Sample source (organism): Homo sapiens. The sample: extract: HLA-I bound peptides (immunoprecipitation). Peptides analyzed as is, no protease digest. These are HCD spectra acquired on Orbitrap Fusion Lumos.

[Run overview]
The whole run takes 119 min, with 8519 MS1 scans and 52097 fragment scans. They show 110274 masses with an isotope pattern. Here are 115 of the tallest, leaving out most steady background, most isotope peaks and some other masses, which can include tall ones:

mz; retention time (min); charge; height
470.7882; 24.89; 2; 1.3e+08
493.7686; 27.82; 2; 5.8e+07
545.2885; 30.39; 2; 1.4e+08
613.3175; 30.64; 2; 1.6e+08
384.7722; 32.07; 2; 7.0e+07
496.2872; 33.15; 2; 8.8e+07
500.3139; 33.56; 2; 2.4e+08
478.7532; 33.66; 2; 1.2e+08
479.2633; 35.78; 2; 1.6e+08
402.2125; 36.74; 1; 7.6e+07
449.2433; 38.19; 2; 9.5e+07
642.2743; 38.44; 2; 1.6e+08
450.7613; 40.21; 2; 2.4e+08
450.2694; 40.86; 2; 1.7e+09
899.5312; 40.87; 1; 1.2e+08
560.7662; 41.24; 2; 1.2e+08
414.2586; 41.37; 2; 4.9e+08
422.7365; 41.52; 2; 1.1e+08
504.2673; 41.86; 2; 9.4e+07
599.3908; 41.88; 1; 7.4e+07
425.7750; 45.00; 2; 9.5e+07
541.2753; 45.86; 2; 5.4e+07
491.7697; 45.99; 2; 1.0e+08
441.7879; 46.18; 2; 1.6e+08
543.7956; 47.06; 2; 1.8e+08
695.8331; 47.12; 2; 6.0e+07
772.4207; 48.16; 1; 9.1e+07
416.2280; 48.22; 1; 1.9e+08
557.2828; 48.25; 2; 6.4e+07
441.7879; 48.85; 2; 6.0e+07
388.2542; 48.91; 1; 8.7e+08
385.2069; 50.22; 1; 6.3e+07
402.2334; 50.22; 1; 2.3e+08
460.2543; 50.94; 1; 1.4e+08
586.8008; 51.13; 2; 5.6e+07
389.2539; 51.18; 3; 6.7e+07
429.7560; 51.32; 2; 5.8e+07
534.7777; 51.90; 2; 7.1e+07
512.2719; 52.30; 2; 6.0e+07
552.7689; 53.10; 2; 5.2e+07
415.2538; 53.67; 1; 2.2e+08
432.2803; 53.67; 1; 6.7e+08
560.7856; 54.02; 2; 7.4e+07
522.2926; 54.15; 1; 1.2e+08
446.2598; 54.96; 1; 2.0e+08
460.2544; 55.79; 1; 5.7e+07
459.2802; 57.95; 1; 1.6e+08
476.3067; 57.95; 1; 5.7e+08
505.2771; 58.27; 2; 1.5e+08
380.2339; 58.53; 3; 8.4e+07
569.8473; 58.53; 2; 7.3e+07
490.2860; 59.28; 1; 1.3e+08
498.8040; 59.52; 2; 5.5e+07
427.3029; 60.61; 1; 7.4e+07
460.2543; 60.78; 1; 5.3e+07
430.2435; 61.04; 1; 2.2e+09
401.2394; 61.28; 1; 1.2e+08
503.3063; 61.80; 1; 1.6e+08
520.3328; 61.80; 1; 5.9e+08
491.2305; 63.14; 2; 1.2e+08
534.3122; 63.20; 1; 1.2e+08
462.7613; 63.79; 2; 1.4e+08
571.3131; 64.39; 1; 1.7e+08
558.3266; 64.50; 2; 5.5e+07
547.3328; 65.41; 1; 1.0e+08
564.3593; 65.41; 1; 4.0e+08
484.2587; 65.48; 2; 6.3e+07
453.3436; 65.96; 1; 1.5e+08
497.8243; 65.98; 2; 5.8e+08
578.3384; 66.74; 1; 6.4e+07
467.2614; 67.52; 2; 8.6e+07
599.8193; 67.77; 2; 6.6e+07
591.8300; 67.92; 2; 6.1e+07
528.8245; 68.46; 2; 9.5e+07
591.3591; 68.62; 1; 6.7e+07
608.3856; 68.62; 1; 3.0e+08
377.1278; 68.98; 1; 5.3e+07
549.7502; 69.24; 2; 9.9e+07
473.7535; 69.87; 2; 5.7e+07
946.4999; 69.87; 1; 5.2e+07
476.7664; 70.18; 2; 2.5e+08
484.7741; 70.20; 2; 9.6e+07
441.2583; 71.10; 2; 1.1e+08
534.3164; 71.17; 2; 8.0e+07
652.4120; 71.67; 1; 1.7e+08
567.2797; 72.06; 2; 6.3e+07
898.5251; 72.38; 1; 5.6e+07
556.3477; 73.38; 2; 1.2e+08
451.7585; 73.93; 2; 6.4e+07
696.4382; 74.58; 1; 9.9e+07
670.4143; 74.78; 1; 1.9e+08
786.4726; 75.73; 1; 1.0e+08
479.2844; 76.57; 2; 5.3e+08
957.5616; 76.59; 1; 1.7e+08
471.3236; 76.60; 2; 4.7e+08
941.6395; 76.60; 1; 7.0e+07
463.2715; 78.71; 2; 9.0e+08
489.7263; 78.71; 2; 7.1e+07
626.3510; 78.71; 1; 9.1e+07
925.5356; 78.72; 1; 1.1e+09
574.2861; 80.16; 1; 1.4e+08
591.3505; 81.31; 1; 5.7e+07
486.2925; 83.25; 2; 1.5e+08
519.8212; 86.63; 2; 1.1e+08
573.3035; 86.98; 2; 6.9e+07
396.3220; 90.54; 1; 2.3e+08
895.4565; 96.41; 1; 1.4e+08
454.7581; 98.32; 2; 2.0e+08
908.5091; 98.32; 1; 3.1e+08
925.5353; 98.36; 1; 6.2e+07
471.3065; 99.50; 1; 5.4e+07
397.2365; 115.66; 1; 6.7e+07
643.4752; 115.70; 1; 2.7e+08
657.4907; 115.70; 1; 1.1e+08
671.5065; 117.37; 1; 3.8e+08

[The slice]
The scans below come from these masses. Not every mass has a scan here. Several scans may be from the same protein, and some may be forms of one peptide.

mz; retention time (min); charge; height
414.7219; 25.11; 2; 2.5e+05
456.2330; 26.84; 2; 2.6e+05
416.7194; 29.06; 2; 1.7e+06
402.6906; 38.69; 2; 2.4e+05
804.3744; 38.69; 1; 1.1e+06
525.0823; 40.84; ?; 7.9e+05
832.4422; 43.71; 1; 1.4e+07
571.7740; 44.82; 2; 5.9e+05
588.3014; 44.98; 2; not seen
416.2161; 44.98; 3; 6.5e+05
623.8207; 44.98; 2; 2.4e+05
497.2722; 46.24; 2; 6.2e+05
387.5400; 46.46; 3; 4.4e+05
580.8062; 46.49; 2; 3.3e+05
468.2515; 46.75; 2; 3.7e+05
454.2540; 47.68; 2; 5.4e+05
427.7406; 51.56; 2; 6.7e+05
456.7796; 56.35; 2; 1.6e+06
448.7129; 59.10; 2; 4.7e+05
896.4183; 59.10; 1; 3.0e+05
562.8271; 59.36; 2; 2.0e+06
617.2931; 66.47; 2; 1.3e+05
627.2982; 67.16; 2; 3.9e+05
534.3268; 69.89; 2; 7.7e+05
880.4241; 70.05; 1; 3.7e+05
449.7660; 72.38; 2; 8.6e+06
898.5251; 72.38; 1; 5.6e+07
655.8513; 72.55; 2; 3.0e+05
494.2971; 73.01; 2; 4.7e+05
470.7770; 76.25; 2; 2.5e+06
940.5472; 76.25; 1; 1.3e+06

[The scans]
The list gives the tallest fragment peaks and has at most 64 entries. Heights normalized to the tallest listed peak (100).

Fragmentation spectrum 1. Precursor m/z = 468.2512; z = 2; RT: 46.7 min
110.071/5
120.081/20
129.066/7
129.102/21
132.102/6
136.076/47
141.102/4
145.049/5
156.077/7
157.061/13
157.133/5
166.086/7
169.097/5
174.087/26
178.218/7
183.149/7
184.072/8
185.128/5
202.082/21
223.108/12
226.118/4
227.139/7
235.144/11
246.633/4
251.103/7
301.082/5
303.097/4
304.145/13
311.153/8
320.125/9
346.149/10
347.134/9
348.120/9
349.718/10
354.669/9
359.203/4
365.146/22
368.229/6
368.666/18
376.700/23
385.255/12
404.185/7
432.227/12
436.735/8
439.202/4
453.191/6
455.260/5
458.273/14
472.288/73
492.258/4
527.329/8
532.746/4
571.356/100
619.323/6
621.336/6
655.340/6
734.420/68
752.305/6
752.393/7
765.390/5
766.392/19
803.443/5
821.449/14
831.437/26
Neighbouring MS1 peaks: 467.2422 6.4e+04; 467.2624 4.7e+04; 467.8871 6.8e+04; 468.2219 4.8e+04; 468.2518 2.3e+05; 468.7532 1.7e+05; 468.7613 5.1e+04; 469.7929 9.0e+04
First choice: NSYVSPRI - 0.99
Source protein: E3 ubiquitin-protein ligase MARCHF7 (MARCHF7, Q9H992)
Fragment matches: y1 132.102; y3 385.255; y4 472.288; y5 571.356; y6 734.420; y7 821.449; b2 202.082; b3 365.146; y3-NH3 368.229; y4-NH3 455.260; y6-NH3++ 359.203; y7-H2O 803.443; b2-H2O 184.072; b3-H2O 347.134; b3-NH3 348.120; a2 174.087; internal-SY-CO 223.108; internal-SY 251.103; imm. Y 136.076

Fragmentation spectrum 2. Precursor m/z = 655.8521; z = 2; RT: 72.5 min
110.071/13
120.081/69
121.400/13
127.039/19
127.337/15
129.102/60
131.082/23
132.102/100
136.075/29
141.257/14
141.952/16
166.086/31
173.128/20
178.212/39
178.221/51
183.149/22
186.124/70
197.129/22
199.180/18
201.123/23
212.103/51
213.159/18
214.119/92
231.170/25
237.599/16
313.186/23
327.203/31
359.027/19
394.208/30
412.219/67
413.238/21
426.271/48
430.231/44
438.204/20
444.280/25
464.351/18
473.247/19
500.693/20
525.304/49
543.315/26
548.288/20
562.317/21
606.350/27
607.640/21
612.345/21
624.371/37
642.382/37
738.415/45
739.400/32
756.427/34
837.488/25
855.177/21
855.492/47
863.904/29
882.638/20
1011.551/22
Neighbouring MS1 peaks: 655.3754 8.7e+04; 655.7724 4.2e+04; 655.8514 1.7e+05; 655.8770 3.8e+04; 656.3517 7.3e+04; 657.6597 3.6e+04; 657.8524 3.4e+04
First choice: unknown

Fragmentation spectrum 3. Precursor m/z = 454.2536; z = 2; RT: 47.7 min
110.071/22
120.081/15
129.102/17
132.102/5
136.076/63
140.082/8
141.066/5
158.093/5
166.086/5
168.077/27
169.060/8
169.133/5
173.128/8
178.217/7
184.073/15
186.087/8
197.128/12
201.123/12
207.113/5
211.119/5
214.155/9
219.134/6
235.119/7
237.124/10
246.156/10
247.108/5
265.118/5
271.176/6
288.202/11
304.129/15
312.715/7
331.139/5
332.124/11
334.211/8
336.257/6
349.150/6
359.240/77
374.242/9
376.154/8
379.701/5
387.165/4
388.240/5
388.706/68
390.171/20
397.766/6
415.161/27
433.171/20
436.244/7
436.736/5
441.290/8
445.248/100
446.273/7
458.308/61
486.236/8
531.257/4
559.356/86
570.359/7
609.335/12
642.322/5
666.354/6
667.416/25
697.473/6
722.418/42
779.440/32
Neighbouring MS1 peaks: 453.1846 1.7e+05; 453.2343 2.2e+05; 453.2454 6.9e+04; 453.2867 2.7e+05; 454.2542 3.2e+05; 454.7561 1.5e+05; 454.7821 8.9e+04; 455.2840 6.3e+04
First choice: QGYTVARI - 0.99
Source protein: Protein sel-1 homolog 1 (SEL1L, Q9UBV2)
Fragment matches: y1 132.102; y2 288.202; y3 359.240; y4 458.308; y5 559.356; y6 722.418; y7 779.440; b2 186.087; b3 349.150; b7++ 388.706; y2-NH3 271.176; b2-H2O 168.077; b2-NH3 169.060; b3-H2O 331.139; b3-NH3 332.124; b4-NH3 433.171; b5-H2O 531.257; b7-H2O++ 379.701; a2 158.093; precursor-H2O++ 445.248; internal-TV-CO 173.128; internal-TV 201.123; internal-YT-CO 237.124; internal-YT-H2O 247.108; internal-YT 265.118; imm. Y 136.076

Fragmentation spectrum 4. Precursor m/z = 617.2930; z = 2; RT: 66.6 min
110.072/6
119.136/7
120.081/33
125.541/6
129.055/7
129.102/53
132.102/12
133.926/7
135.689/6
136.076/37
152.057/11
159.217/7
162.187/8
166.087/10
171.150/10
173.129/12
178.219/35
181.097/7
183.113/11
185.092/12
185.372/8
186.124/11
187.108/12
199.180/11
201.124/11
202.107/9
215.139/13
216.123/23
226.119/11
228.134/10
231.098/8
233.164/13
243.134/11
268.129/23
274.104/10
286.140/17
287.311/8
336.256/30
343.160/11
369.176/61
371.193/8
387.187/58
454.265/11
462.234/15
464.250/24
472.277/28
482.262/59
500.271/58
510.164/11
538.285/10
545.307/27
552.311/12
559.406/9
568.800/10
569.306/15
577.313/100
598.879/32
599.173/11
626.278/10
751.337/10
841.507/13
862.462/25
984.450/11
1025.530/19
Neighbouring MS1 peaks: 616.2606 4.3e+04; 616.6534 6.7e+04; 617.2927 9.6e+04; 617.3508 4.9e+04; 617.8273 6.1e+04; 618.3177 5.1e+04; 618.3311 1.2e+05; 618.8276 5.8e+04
First choice: unassigned

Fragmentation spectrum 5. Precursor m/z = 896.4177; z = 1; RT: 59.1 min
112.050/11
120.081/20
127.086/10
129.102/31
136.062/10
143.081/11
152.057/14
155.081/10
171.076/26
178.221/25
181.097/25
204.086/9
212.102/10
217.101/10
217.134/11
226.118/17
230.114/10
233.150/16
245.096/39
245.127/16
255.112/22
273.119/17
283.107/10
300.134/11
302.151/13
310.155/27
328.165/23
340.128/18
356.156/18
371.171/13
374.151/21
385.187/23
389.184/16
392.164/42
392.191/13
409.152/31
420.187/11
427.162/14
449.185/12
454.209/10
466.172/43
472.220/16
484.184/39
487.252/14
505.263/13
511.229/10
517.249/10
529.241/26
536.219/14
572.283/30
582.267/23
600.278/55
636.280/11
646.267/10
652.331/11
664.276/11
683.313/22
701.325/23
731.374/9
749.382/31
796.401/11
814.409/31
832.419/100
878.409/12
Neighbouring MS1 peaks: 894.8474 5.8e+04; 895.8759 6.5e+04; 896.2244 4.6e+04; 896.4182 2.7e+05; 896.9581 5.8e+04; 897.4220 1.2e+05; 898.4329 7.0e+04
First choice: M[Oxidation]PFGSGATI - 0.99
Source protein: Cytochrome P450 7A1 (CYP7A1, P22680)
Fragment matches: y2 233.150; y6 505.263; y7 652.331; y8 749.382; b2 245.096; b3 392.164; b4 449.185; b5 536.219; b7 664.276; y6-H2O 487.252; y8-H2O 731.374; b2-CH4SO 181.097; b3-CH4SO 328.165; b4-CH4SO 385.187; b5-CH4SO 472.220; b6-CH4SO 529.241; b7-CH4SO 600.278; b7-H2O 646.267; b8-CH4SO 701.325; a2 217.101; a7 636.280; precursor-CH4SO 832.419; precursor-H2O 878.409; internal-GAT-H2O 212.102; internal-GAT 230.114; internal-GSGA 273.119; internal-PFG 302.151; internal-PFGS 389.184; imm. F 120.081

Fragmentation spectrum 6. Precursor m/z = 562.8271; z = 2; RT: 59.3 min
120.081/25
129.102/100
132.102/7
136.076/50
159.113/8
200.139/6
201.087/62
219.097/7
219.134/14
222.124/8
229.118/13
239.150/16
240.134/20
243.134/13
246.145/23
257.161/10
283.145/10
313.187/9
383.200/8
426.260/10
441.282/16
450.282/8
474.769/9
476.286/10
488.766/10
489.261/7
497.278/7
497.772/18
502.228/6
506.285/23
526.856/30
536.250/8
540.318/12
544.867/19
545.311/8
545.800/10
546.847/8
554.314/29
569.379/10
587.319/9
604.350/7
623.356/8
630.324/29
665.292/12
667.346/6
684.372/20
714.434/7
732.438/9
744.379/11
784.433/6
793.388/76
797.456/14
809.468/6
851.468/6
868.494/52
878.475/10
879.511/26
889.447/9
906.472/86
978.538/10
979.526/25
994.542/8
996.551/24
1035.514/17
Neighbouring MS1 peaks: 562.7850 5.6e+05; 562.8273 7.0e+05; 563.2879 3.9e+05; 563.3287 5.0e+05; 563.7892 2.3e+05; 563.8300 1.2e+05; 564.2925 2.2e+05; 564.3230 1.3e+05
First choice: KQALKYFNL - 0.99
Source protein: Protein sel-1 homolog 1 (SEL1L, Q9UBV2)
Fragment matches: y1 132.102; y2 246.145; y5 684.372; y6 797.456; y7 868.494; y8 996.551; b2 257.161; b4 441.282; b5 569.379; b6 732.438; b7 879.511; b8++ 497.278; y2-NH3 229.118; y5-NH3 667.346; y7-NH3 851.468; y8-NH3 979.526; b2-H2O 239.150; b2-NH3 240.134; b6-H2O 714.434; b8-NH3++ 488.766; precursor-NH3++ 554.314; internal-QAL 313.187; internal-ALKY 476.286; imm. F 120.081; imm. Y 136.076

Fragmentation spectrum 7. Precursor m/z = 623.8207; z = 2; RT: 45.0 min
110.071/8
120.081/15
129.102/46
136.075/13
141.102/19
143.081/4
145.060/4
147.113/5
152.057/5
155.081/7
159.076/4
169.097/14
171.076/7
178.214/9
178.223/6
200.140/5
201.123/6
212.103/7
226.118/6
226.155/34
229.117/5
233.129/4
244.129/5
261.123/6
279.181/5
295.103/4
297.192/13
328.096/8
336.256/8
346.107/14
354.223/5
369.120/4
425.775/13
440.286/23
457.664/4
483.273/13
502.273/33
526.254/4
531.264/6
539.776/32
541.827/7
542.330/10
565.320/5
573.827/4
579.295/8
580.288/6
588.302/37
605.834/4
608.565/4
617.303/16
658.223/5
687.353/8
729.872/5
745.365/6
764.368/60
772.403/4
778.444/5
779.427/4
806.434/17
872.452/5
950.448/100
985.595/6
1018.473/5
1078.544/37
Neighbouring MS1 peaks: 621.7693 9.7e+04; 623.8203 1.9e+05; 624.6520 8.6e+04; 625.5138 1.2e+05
First choice: APKWFDGQRAA - 0.99
Source protein: Putative neutrophil cytosol factor 1B (NCF1B, A6NI72) (or a close relative)
Fragment matches: y5 502.273; y6 617.303; y7 764.368; y8 950.448; y9 1078.544; y9++ 539.776; y10++ 588.302; b2 169.097; b3 297.192; b4 483.273; b6 745.365; b10++ 579.295; y2-H2O 143.081; y9-NH3++ 531.264; b3-H2O 279.181; a2 141.102; internal-PK 226.155; imm. F 120.081

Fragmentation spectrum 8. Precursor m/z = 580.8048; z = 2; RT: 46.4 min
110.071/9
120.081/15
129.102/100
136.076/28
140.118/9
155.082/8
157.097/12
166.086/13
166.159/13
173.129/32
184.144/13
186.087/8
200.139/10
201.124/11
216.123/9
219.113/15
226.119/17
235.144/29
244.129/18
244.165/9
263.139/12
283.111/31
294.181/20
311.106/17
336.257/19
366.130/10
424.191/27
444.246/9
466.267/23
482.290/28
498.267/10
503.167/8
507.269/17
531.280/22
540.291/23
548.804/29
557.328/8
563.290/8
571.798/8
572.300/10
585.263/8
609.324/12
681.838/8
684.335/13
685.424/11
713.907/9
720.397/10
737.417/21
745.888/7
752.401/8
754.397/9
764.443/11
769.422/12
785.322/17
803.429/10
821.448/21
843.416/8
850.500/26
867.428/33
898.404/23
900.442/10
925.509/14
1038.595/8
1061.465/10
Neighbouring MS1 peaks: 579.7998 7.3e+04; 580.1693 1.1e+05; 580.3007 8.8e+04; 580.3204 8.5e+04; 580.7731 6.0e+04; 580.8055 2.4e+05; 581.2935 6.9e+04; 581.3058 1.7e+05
First choice: M[Oxidation]YLKTVDKF - 0.99
Source protein: Trafficking protein particle complex subunit 2 (TRAPPC2, P0DI81)
Fragment matches: y1 166.086; y2 294.181; y5 609.324; y6 737.417; y7 850.500; b2 311.106; b3 424.191; b6 752.401; b7 867.428; b8++ 498.267; y6-NH3 720.397; b7-CH4SO 803.429; a2 283.111; precursor-CH4SO++ 548.804; precursor-H2O++ 571.798; internal-KTVD 444.246; imm. F 120.081; imm. Y 136.076; precursor-H2O++ isotope 572.300

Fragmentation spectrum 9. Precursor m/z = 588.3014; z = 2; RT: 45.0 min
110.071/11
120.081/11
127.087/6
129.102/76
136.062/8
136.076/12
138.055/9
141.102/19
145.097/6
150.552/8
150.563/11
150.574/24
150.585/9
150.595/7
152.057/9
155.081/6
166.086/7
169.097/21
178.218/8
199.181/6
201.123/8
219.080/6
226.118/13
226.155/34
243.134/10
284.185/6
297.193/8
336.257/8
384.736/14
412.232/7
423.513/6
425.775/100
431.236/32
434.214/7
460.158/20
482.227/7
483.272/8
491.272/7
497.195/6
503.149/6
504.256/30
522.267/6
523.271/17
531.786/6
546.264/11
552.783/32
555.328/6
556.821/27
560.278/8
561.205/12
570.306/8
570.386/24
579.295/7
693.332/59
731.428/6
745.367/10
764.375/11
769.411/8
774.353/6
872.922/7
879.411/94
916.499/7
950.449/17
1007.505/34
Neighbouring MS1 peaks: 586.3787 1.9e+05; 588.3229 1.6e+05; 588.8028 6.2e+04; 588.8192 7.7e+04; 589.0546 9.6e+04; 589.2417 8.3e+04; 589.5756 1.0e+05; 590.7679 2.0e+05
Against scan 7, the neutral mass is about 71.04 Da lighter. Shared peaks include scan 7's b2, b3, b4 and b6. Shifted by that mass: that scan's y5 to 431.236 (y4 here), y6 to 546.264 (y5 here), y7 to 693.332 (y6 here), y8 to 879.411 (y7 here), y9 to 1007.505 (y8 here).
First choice: APKWFDGQRA - 0.99
Source protein: Putative neutrophil cytosol factor 1B (NCF1B, A6NI72) (or a close relative)
Fragment matches: y4 431.236; y5 546.264; y6 693.332; y7 879.411; y8 1007.505; y8++ 504.256; y9++ 552.783; b2 169.097; b3 297.193; b4 483.272; b6 745.367; a2 141.102; precursor-H2O++ 579.295; internal-PKW 412.232; imm. F 120.081

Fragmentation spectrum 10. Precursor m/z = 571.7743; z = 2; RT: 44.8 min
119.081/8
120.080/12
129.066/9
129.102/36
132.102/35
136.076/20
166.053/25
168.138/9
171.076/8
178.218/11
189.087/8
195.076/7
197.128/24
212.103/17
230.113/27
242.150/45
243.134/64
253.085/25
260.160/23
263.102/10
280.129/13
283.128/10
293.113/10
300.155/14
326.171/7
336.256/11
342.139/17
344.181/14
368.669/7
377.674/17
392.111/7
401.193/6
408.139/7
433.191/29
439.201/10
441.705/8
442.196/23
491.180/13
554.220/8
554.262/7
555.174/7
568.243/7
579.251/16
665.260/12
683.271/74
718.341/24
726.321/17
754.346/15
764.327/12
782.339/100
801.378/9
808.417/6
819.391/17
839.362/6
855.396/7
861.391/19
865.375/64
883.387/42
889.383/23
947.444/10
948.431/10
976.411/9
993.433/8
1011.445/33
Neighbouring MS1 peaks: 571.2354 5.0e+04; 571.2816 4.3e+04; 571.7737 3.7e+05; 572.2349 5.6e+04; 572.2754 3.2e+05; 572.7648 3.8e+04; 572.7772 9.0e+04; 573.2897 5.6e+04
First choice: KYM[Oxidation]EDVTQI - 0.99
Source protein: Protein phosphatase 1D (PPM1D, O15297)
Fragment matches: y1 132.102; y2 260.160; b3 439.201; b4 568.243; b5 683.271; b5++ 342.139; b6 782.339; b7 883.387; b7++ 442.196; b8 1011.445; y2-H2O 242.150; y2-NH3 243.134; y3-NH3 344.181; b5-H2O 665.260; b6-CH4SO 718.341; b6-H2O 764.327; b7-CH4SO 819.391; b7-H2O 865.375; b7-H2O++ 433.191; b8-CH4SO 947.444; b8-H2O 993.433; a6 754.346; a7 855.396; internal-TQ-H2O 212.103; internal-TQ 230.113; internal-M[Oxidation]ED 392.111; internal-M[Oxidation]EDV 491.180; internal-YM[Oxidation]ED 555.174; imm. Y 136.076

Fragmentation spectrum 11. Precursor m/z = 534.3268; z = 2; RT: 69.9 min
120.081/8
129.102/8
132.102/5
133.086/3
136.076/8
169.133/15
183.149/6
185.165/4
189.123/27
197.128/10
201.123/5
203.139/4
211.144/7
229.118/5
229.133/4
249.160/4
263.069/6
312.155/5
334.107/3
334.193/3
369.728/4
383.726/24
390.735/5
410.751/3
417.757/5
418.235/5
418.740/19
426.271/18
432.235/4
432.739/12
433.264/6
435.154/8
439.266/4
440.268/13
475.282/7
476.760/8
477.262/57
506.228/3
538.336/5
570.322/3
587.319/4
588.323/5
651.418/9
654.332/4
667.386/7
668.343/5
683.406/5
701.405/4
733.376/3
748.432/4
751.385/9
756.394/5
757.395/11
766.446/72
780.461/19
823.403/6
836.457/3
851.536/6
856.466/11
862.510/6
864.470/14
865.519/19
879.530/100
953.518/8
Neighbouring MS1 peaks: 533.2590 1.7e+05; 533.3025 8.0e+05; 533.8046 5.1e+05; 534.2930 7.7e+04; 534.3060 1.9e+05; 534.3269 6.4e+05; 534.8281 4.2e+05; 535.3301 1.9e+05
First choice: VPKNVLDIVA - 0.99
Source protein: Transmembrane channel-like protein 8 (TMC8, Q8IU68)
Fragment matches: y2 189.123; b2 197.128; b4 439.266; b5 538.336; b6 651.418; b7 766.446; b7++ 383.726; b8 879.530; b8++ 440.268; b7-H2O 748.432; b8-NH3 862.510; a2 169.133; a8 851.536; internal-LD-CO 201.123; internal-LD 229.118

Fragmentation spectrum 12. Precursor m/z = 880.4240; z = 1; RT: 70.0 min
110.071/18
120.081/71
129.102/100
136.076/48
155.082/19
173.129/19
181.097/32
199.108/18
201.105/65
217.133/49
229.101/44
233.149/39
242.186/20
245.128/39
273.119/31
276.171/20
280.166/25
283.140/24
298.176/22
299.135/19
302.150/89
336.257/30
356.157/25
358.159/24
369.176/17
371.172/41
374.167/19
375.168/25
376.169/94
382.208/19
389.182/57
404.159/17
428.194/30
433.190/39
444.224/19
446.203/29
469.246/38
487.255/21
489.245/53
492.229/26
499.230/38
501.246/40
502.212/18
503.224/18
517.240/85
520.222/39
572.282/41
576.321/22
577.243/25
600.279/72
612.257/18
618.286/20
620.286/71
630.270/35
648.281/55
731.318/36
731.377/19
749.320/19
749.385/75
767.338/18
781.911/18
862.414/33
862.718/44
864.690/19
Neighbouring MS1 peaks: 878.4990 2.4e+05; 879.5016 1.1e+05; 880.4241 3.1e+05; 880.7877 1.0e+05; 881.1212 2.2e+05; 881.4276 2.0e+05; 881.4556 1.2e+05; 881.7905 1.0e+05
Against scan 5, the neutral mass is about 15.99 Da lighter. The peaks in common include scan 5's y2 and y8. Shifted by that mass: that scan's b2 to 229.101, b3 to 376.169, b4 to 433.190, b5 to 520.222, b7 to 648.281.
First choice: MPFGSGATI - 0.99
Source protein: Cytochrome P450 7A1 (CYP7A1, P22680)
Fragment matches: y2 233.149; y8 749.385; b2 229.101; b3 376.169; b4 433.190; b5 520.222; b6 577.243; b7 648.281; y6-H2O 487.255; y8-H2O 731.377; b5-H2O 502.212; b7-H2O 630.270; b8-H2O 731.318; a2 201.105; a5 492.229; a7 620.286; precursor-H2O 862.414; internal-GSGA 273.119; internal-PFG 302.150; internal-PFGS 389.182; internal-PFGSG 446.203; internal-PFGSGA 517.240; imm. F 120.081

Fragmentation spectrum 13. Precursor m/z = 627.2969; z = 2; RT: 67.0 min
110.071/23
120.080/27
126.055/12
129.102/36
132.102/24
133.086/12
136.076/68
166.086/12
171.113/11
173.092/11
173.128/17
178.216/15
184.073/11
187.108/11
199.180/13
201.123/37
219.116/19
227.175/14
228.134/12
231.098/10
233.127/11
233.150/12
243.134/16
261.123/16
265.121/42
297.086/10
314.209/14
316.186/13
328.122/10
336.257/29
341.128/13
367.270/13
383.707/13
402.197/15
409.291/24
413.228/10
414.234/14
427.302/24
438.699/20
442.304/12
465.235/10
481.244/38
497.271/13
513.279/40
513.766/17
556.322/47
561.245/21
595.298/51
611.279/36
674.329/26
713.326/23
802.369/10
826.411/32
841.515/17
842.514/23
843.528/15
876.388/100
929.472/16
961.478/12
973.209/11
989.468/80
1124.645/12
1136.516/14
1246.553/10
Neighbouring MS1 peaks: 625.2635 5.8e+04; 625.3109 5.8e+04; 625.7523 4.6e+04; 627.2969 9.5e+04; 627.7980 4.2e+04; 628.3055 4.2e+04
First choice: YPYHLSDIM[Oxidation]V - 0.99
Source protein: Protein FAM91A1 (FAM91A1, Q658Y4)
Fragment matches: y2 265.121; b2 261.123; b4 561.245; b5 674.329; b7 876.388; b7++ 438.699; b8 989.468; b9 1136.516; y2-CH4SO 201.123; y3-CH4SO 314.209; y8-CH4SO 929.472; a2 233.127; a8 961.478; precursor-CH4SO++ 595.298; internal-PYHLSD 713.326; imm. H 110.071; imm. Y 136.076

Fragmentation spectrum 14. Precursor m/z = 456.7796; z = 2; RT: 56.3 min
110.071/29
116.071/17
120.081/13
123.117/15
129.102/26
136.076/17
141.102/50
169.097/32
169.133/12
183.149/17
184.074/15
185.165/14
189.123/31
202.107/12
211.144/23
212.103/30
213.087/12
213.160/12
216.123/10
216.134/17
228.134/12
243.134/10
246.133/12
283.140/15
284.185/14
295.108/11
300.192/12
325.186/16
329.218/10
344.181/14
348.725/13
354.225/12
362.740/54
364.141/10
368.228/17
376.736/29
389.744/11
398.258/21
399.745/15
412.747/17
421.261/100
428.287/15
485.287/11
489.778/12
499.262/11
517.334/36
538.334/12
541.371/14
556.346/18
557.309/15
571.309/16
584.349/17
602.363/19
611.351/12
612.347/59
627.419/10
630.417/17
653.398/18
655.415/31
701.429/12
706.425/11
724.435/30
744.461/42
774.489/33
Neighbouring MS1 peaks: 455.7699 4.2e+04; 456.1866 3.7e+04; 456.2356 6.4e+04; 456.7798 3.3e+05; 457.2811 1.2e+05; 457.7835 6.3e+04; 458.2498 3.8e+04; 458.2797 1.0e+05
First choice: APNLSKLVA - 0.99
Source protein: Procollagen-lysine,2-oxoglutarate 5-dioxygenase 1 (PLOD1, Q02809)
Fragment matches: y2 189.123; y5 517.334; y6 630.417; y7 744.461; y8++ 421.261; b2 169.097; b3 283.140; b6 611.351; b7 724.435; y8-NH3++ 412.747; b7-H2O 706.425; a2 141.102; internal-PNL 325.186; internal-LSK 329.218; internal-SKLV 428.287; internal-PNLSKL 653.398

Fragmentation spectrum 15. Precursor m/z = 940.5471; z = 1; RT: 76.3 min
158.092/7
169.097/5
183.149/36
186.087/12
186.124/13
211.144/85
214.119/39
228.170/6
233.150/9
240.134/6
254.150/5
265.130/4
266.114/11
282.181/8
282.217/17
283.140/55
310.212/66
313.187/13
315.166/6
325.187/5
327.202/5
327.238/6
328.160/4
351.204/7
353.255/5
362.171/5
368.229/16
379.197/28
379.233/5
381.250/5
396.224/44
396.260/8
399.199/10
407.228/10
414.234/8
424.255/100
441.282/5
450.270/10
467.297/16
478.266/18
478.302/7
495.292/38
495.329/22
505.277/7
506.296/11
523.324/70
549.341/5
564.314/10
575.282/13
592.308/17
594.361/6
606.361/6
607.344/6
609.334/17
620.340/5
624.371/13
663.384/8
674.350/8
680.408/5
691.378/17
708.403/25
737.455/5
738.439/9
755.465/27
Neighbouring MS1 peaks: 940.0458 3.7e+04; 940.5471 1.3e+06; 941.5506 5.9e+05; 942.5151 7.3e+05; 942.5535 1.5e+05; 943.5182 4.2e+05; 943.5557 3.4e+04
First choice: NAPLVNVTL - 0.99
Source protein: Gamma-interferon-inducible lysosomal thiol reductase (IFI30, P13284)
Fragment matches: y2 233.150; y7 755.465; b2 186.087; b3 283.140; b4 396.224; b5 495.292; b6 609.334; b7 708.403; y7-H2O 737.455; y7-NH3 738.439; b4-NH3 379.197; b5-NH3 478.266; b6-NH3 592.308; b7-NH3 691.378; a2 158.092; a4 368.229; a5 467.297; a7 680.408; internal-APL 282.181; internal-PLV 310.212; internal-VNV 313.187; internal-NVT 315.166; internal-LVN 327.202; internal-APLV 381.250; internal-VNVT 414.234; internal-PLVN 424.255; internal-PLVNV 523.324; internal-PLVNVT 624.371

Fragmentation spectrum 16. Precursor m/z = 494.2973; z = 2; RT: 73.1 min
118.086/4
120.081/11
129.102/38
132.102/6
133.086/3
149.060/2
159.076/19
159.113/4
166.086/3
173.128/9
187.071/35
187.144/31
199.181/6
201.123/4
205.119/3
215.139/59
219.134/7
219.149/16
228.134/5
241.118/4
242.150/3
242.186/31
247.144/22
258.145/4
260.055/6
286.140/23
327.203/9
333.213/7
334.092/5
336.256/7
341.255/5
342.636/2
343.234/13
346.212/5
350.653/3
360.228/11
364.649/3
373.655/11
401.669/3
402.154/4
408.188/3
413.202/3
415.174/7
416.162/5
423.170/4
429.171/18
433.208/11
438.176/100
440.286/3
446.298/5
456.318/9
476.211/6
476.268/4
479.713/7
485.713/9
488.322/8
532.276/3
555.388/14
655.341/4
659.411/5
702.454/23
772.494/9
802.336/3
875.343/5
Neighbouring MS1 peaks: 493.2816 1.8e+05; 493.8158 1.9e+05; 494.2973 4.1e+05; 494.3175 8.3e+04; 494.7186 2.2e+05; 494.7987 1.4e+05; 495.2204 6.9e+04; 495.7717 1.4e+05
First choice: DAVFVLKPV - 0.99
Source protein: Protein-L-histidine N-pros-methyltransferase (METTL9, Q9H1A3)
Fragment matches: y1 118.086; y2 215.139; y3 343.234; y4 456.318; y5 555.388; y6 702.454; b2 187.071; b3 286.140; b4 433.208; b5 532.276; a2 159.076; a3 258.145; internal-VLK 341.255; internal-VFV 346.212; internal-FVL 360.228; internal-FVLK 488.322; imm. F 120.081
Likely also present: TLLNVIKSV, charge 2, m/z 493.82; its peaks: y2 205.119; y3 333.213; y4 446.298; y6 659.411; y7 772.494

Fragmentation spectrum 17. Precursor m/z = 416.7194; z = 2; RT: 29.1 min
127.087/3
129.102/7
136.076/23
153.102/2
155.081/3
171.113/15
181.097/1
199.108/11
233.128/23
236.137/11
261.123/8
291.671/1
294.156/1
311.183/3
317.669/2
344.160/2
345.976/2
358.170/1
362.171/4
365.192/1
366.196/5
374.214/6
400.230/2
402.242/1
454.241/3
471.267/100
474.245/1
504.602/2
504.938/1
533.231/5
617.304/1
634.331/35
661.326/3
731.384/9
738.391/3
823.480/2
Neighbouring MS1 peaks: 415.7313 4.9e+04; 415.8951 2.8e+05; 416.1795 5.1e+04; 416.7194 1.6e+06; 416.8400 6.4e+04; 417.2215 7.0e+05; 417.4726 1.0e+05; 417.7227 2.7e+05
First choice: TPYPGRAA - 0.99
Source protein: Cbp/p300-interacting transactivator 4 (CITED4, Q96RK1)
Fragment matches: y4 374.214; y5 471.267; y5++ 236.137; y6 634.331; y6++ 317.669; y7 731.384; y7++ 366.196; b2 199.108; b3 362.171; y5-NH3 454.241; y6-NH3 617.304; b2-H2O 181.097; b3-H2O 344.160; a2 171.113; internal-PG-CO 127.087; internal-PG 155.081; internal-PY-CO 233.128; internal-PY 261.123; internal-PGR 311.183; internal-YPGR 474.245; imm. Y 136.076

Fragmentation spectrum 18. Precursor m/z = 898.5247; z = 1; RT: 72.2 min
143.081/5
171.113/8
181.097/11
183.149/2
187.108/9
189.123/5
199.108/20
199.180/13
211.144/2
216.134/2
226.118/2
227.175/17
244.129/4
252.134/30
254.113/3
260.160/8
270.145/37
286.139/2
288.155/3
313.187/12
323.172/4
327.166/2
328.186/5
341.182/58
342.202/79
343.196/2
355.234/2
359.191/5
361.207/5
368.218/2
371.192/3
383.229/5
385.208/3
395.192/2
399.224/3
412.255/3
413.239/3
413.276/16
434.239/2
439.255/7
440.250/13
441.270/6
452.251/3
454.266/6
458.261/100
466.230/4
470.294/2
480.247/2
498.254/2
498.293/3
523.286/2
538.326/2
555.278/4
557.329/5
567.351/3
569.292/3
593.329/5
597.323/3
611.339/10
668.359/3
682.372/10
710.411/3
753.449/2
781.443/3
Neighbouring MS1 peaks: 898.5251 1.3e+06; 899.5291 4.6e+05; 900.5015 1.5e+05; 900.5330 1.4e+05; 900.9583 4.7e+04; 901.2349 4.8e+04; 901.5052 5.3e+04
First choice: LLDVPTAAV - 0.99
Source protein: Gamma-interferon-inducible lysosomal thiol reductase (IFI30, P13284)
Fragment matches: y2 189.123; y3 260.160; y4 361.207; y5 458.261; y6 557.329; b2 227.175; b3 342.202; b4 441.270; b5 538.326; b7 710.411; b8 781.443; y2-H2O 171.113; y4-H2O 343.196; y5-H2O 440.250; a2 199.180; a4 413.276; a8 753.449; internal-AA 143.081; internal-PT-H2O 181.097; internal-PT 199.108; internal-TAA-H2O 226.118; internal-TAA 244.129; internal-PTA-H2O 252.134; internal-PTA 270.145; internal-LDV 328.186; internal-PTAA 341.182

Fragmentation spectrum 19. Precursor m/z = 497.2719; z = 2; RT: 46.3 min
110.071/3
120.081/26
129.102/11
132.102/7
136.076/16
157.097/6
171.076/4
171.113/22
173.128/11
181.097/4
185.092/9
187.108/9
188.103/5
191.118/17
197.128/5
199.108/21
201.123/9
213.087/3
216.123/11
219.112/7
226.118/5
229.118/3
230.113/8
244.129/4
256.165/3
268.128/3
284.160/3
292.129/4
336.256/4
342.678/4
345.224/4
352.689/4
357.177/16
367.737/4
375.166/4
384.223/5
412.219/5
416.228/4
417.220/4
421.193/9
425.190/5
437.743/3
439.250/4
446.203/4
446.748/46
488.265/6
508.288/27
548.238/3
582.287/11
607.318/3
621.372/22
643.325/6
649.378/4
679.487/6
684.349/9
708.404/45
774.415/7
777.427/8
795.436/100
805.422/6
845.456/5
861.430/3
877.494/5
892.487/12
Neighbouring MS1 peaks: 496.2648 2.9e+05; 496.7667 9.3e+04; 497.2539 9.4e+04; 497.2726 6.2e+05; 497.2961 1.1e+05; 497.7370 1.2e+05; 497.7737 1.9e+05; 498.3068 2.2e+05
First choice: TPSSLYRVA - 0.99
Source protein: THO complex subunit 2 (THOC2, Q8NI27)
Fragment matches: y3 345.224; y4 508.288; y5 621.372; y6 708.404; y7 795.436; y8 892.487; y8++ 446.748; b2 199.108; b7 805.422; y7-H2O 777.427; y8-H2O++ 437.743; b2-H2O 181.097; b3-H2O 268.128; a2 171.113; precursor-H2O++ 488.265; internal-PS-CO 157.097; internal-SL-CO 173.128; internal-PS 185.092; internal-SL 201.123; imm. Y 136.076

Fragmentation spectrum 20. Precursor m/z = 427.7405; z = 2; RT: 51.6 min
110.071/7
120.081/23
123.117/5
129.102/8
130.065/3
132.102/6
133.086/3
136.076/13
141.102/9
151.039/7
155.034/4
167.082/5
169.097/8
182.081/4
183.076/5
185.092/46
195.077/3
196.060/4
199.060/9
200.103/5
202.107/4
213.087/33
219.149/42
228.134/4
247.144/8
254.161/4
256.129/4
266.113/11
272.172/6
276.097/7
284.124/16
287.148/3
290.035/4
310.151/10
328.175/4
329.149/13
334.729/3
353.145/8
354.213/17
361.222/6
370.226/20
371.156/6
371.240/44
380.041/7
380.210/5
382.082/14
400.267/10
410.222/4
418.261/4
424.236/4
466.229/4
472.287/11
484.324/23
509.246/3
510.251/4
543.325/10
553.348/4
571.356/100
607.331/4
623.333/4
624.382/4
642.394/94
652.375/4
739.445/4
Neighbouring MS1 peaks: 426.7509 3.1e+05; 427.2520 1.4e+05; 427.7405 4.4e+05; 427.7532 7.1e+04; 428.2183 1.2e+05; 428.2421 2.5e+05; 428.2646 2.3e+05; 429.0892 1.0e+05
First choice: DPASLPRV - 0.99
Source protein: Protein THEMIS2 (THEMIS2, Q5TEJ8)
Fragment matches: y3 371.240; y4 484.324; y5 571.356; y6 642.394; y7 739.445; y7++ 370.226; b2 213.087; b3 284.124; b4 371.156; y3-NH3 354.213; y5-H2O 553.348; y6-H2O 624.382; y7-H2O++ 361.222; b2-H2O 195.077; b3-H2O 266.113; b4-H2O 353.145; b5-H2O 466.229; a2 185.092; a3 256.129; internal-PA-CO 141.102; internal-PA 169.097; internal-PR 254.161

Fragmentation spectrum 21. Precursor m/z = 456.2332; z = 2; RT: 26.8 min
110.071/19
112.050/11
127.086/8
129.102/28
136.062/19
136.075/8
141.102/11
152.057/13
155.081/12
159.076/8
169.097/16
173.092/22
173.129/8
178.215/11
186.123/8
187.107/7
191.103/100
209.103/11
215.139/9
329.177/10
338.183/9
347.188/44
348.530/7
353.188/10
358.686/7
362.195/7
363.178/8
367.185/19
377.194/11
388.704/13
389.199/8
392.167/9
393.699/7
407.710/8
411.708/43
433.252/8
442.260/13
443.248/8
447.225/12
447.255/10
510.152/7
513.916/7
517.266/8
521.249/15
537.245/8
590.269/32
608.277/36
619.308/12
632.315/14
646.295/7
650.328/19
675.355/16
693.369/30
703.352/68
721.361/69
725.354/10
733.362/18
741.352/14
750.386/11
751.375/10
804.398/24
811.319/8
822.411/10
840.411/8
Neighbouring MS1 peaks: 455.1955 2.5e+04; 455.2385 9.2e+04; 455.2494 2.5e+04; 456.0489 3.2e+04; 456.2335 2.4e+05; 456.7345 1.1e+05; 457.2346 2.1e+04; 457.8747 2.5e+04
First choice: QPHSSALTA - 0.85
Source protein: Akirin-1 (AKIRIN1, Q9H9L7)
Fragment matches: y2 191.103; b3 363.178; b5 537.245; b6 608.277; b7 721.361; b8 822.411; b8++ 411.708; y2-H2O 173.092; b6-H2O 590.269; b7-H2O 703.352; b8-H2O 804.398; a7 693.369; precursor-H2O++ 447.225; internal-SA 159.076; internal-LT 215.139; imm. H 110.071

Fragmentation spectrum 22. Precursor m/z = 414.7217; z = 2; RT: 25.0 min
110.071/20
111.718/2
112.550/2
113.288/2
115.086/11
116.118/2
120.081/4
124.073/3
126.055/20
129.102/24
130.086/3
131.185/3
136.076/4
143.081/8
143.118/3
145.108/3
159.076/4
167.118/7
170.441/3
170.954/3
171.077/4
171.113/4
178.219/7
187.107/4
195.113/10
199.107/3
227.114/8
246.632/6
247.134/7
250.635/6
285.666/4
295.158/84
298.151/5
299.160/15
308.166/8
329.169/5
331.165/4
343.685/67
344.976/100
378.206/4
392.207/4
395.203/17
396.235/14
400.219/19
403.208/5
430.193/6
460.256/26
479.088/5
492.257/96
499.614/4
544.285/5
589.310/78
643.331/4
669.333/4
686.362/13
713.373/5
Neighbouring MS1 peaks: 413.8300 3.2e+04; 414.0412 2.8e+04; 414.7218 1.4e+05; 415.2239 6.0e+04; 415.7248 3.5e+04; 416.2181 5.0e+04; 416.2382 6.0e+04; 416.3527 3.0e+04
First choice: AAPPPPAHA - 0.99
Source protein: Cbp/p300-interacting transactivator 4 (CITED4, Q96RK1)
Fragment matches: y2 227.114; y3 298.151; y4 395.203; y5 492.257; y5++ 246.632; y6 589.310; y6++ 295.158; y7 686.362; y7++ 343.685; b2 143.081; a2 115.086; internal-PP-CO 167.118; internal-PP 195.113; internal-PPAH 403.208; internal-PPPPA 460.256; imm. H 110.071

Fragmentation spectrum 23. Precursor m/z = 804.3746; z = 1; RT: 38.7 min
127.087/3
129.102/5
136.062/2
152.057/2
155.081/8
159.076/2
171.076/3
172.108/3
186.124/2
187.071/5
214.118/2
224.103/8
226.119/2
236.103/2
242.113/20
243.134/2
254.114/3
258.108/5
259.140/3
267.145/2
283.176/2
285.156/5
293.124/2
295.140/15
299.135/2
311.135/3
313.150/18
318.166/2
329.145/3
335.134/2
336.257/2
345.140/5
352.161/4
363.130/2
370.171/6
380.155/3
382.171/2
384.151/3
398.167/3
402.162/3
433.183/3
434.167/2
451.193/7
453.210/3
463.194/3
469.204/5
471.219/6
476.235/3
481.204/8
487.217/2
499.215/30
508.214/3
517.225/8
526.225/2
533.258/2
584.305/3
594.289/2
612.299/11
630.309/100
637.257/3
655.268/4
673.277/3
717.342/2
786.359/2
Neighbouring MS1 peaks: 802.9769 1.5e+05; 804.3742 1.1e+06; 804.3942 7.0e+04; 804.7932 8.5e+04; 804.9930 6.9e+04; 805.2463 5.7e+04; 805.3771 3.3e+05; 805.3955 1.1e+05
First choice: SSPGSAGEL - 0.99
Source protein: Cyclic AMP-responsive element-binding protein 3-like protein 2 (CREB3L2, Q70SY1)
Fragment matches: y3 318.166; y5 476.235; y6 533.258; y7 630.309; y8 717.342; b4 329.145; b6 487.217; b8 673.277; y2-H2O 243.134; y7-H2O 612.299; b4-H2O 311.135; b5-H2O 398.167; b6-H2O 469.204; b7-H2O 526.225; b8-H2O 655.268; precursor-H2O 786.359; internal-SPG-H2O 224.103; internal-SPG 242.113; internal-AGE 258.108; internal-PGSA 313.150; internal-SAGE 345.140; internal-PGSAG 370.171; internal-PGSAGE 499.215

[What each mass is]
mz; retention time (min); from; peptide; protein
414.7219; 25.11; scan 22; AAPPPPAHA; CITED4
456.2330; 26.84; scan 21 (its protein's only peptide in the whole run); QPHSSALTA; AKIRIN1 (rests on one peptide)
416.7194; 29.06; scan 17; TPYPGRAA; CITED4
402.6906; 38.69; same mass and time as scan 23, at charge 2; SSPGSAGEL; CREB3L2
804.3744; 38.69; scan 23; SSPGSAGEL; CREB3L2
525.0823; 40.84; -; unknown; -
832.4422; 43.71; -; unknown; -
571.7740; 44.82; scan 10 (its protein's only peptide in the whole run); KYM[Oxidation]EDVTQI; PPM1D (rests on one peptide)
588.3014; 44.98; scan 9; APKWFDGQRA; NCF1B (or a close relative)
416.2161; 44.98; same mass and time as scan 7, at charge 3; APKWFDGQRAA; NCF1B (or a close relative)
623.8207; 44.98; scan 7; APKWFDGQRAA; NCF1B (or a close relative)
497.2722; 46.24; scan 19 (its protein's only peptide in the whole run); TPSSLYRVA; THOC2 (rests on one peptide)
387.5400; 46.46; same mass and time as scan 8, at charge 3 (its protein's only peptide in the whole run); M[Oxidation]YLKTVDKF; TRAPPC2 (rests on one peptide)
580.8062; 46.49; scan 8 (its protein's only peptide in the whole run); M[Oxidation]YLKTVDKF; TRAPPC2 (rests on one peptide)
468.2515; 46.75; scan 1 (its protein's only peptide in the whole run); NSYVSPRI; MARCHF7 (rests on one peptide)
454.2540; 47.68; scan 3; QGYTVARI; SEL1L
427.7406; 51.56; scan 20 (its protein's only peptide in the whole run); DPASLPRV; THEMIS2 (rests on one peptide)
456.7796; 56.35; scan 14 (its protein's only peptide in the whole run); APNLSKLVA; PLOD1 (rests on one peptide)
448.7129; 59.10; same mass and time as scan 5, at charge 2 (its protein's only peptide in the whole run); M[Oxidation]PFGSGATI; CYP7A1 (rests on one peptide)
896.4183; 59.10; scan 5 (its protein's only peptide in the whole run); M[Oxidation]PFGSGATI; CYP7A1 (rests on one peptide)
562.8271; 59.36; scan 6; KQALKYFNL; SEL1L
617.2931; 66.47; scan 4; unknown; -
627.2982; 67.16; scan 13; YPYHLSDIM[Oxidation]V; FAM91A1
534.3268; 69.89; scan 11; VPKNVLDIVA; TMC8
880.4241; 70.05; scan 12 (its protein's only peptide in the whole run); MPFGSGATI; CYP7A1 (rests on one peptide)
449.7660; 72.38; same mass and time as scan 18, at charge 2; LLDVPTAAV; IFI30
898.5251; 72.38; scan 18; LLDVPTAAV; IFI30
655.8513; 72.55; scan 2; unknown; -
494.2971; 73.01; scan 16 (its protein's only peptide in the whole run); DAVFVLKPV; METTL9 (rests on one peptide)
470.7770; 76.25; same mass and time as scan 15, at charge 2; NAPLVNVTL; IFI30
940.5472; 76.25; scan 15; NAPLVNVTL; IFI30

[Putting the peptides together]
- Scans 3 and 6: 2 peptides of Protein sel-1 homolog 1 (SEL1L, Q9UBV2). These scans cover residues 504-512 and 624-631 of its 794 residues.
- Scans 7 and 9: 2 peptides of Putative neutrophil cytosol factor 1B (NCF1B, A6NI72). These scans cover residues 78-88 of its 391 residues. Each could also come from a close relative.
- Scans 15 and 18: 2 peptides of Gamma-interferon-inducible lysosomal thiol reductase (IFI30, P13284). These scans cover residues 16-24 and 58-66 of its 250 residues.
- Scans 17 and 22: 2 peptides of Cbp/p300-interacting transactivator 4 (CITED4, Q96RK1). These scans cover residues 94-101 and 120-128 of its 184 residues.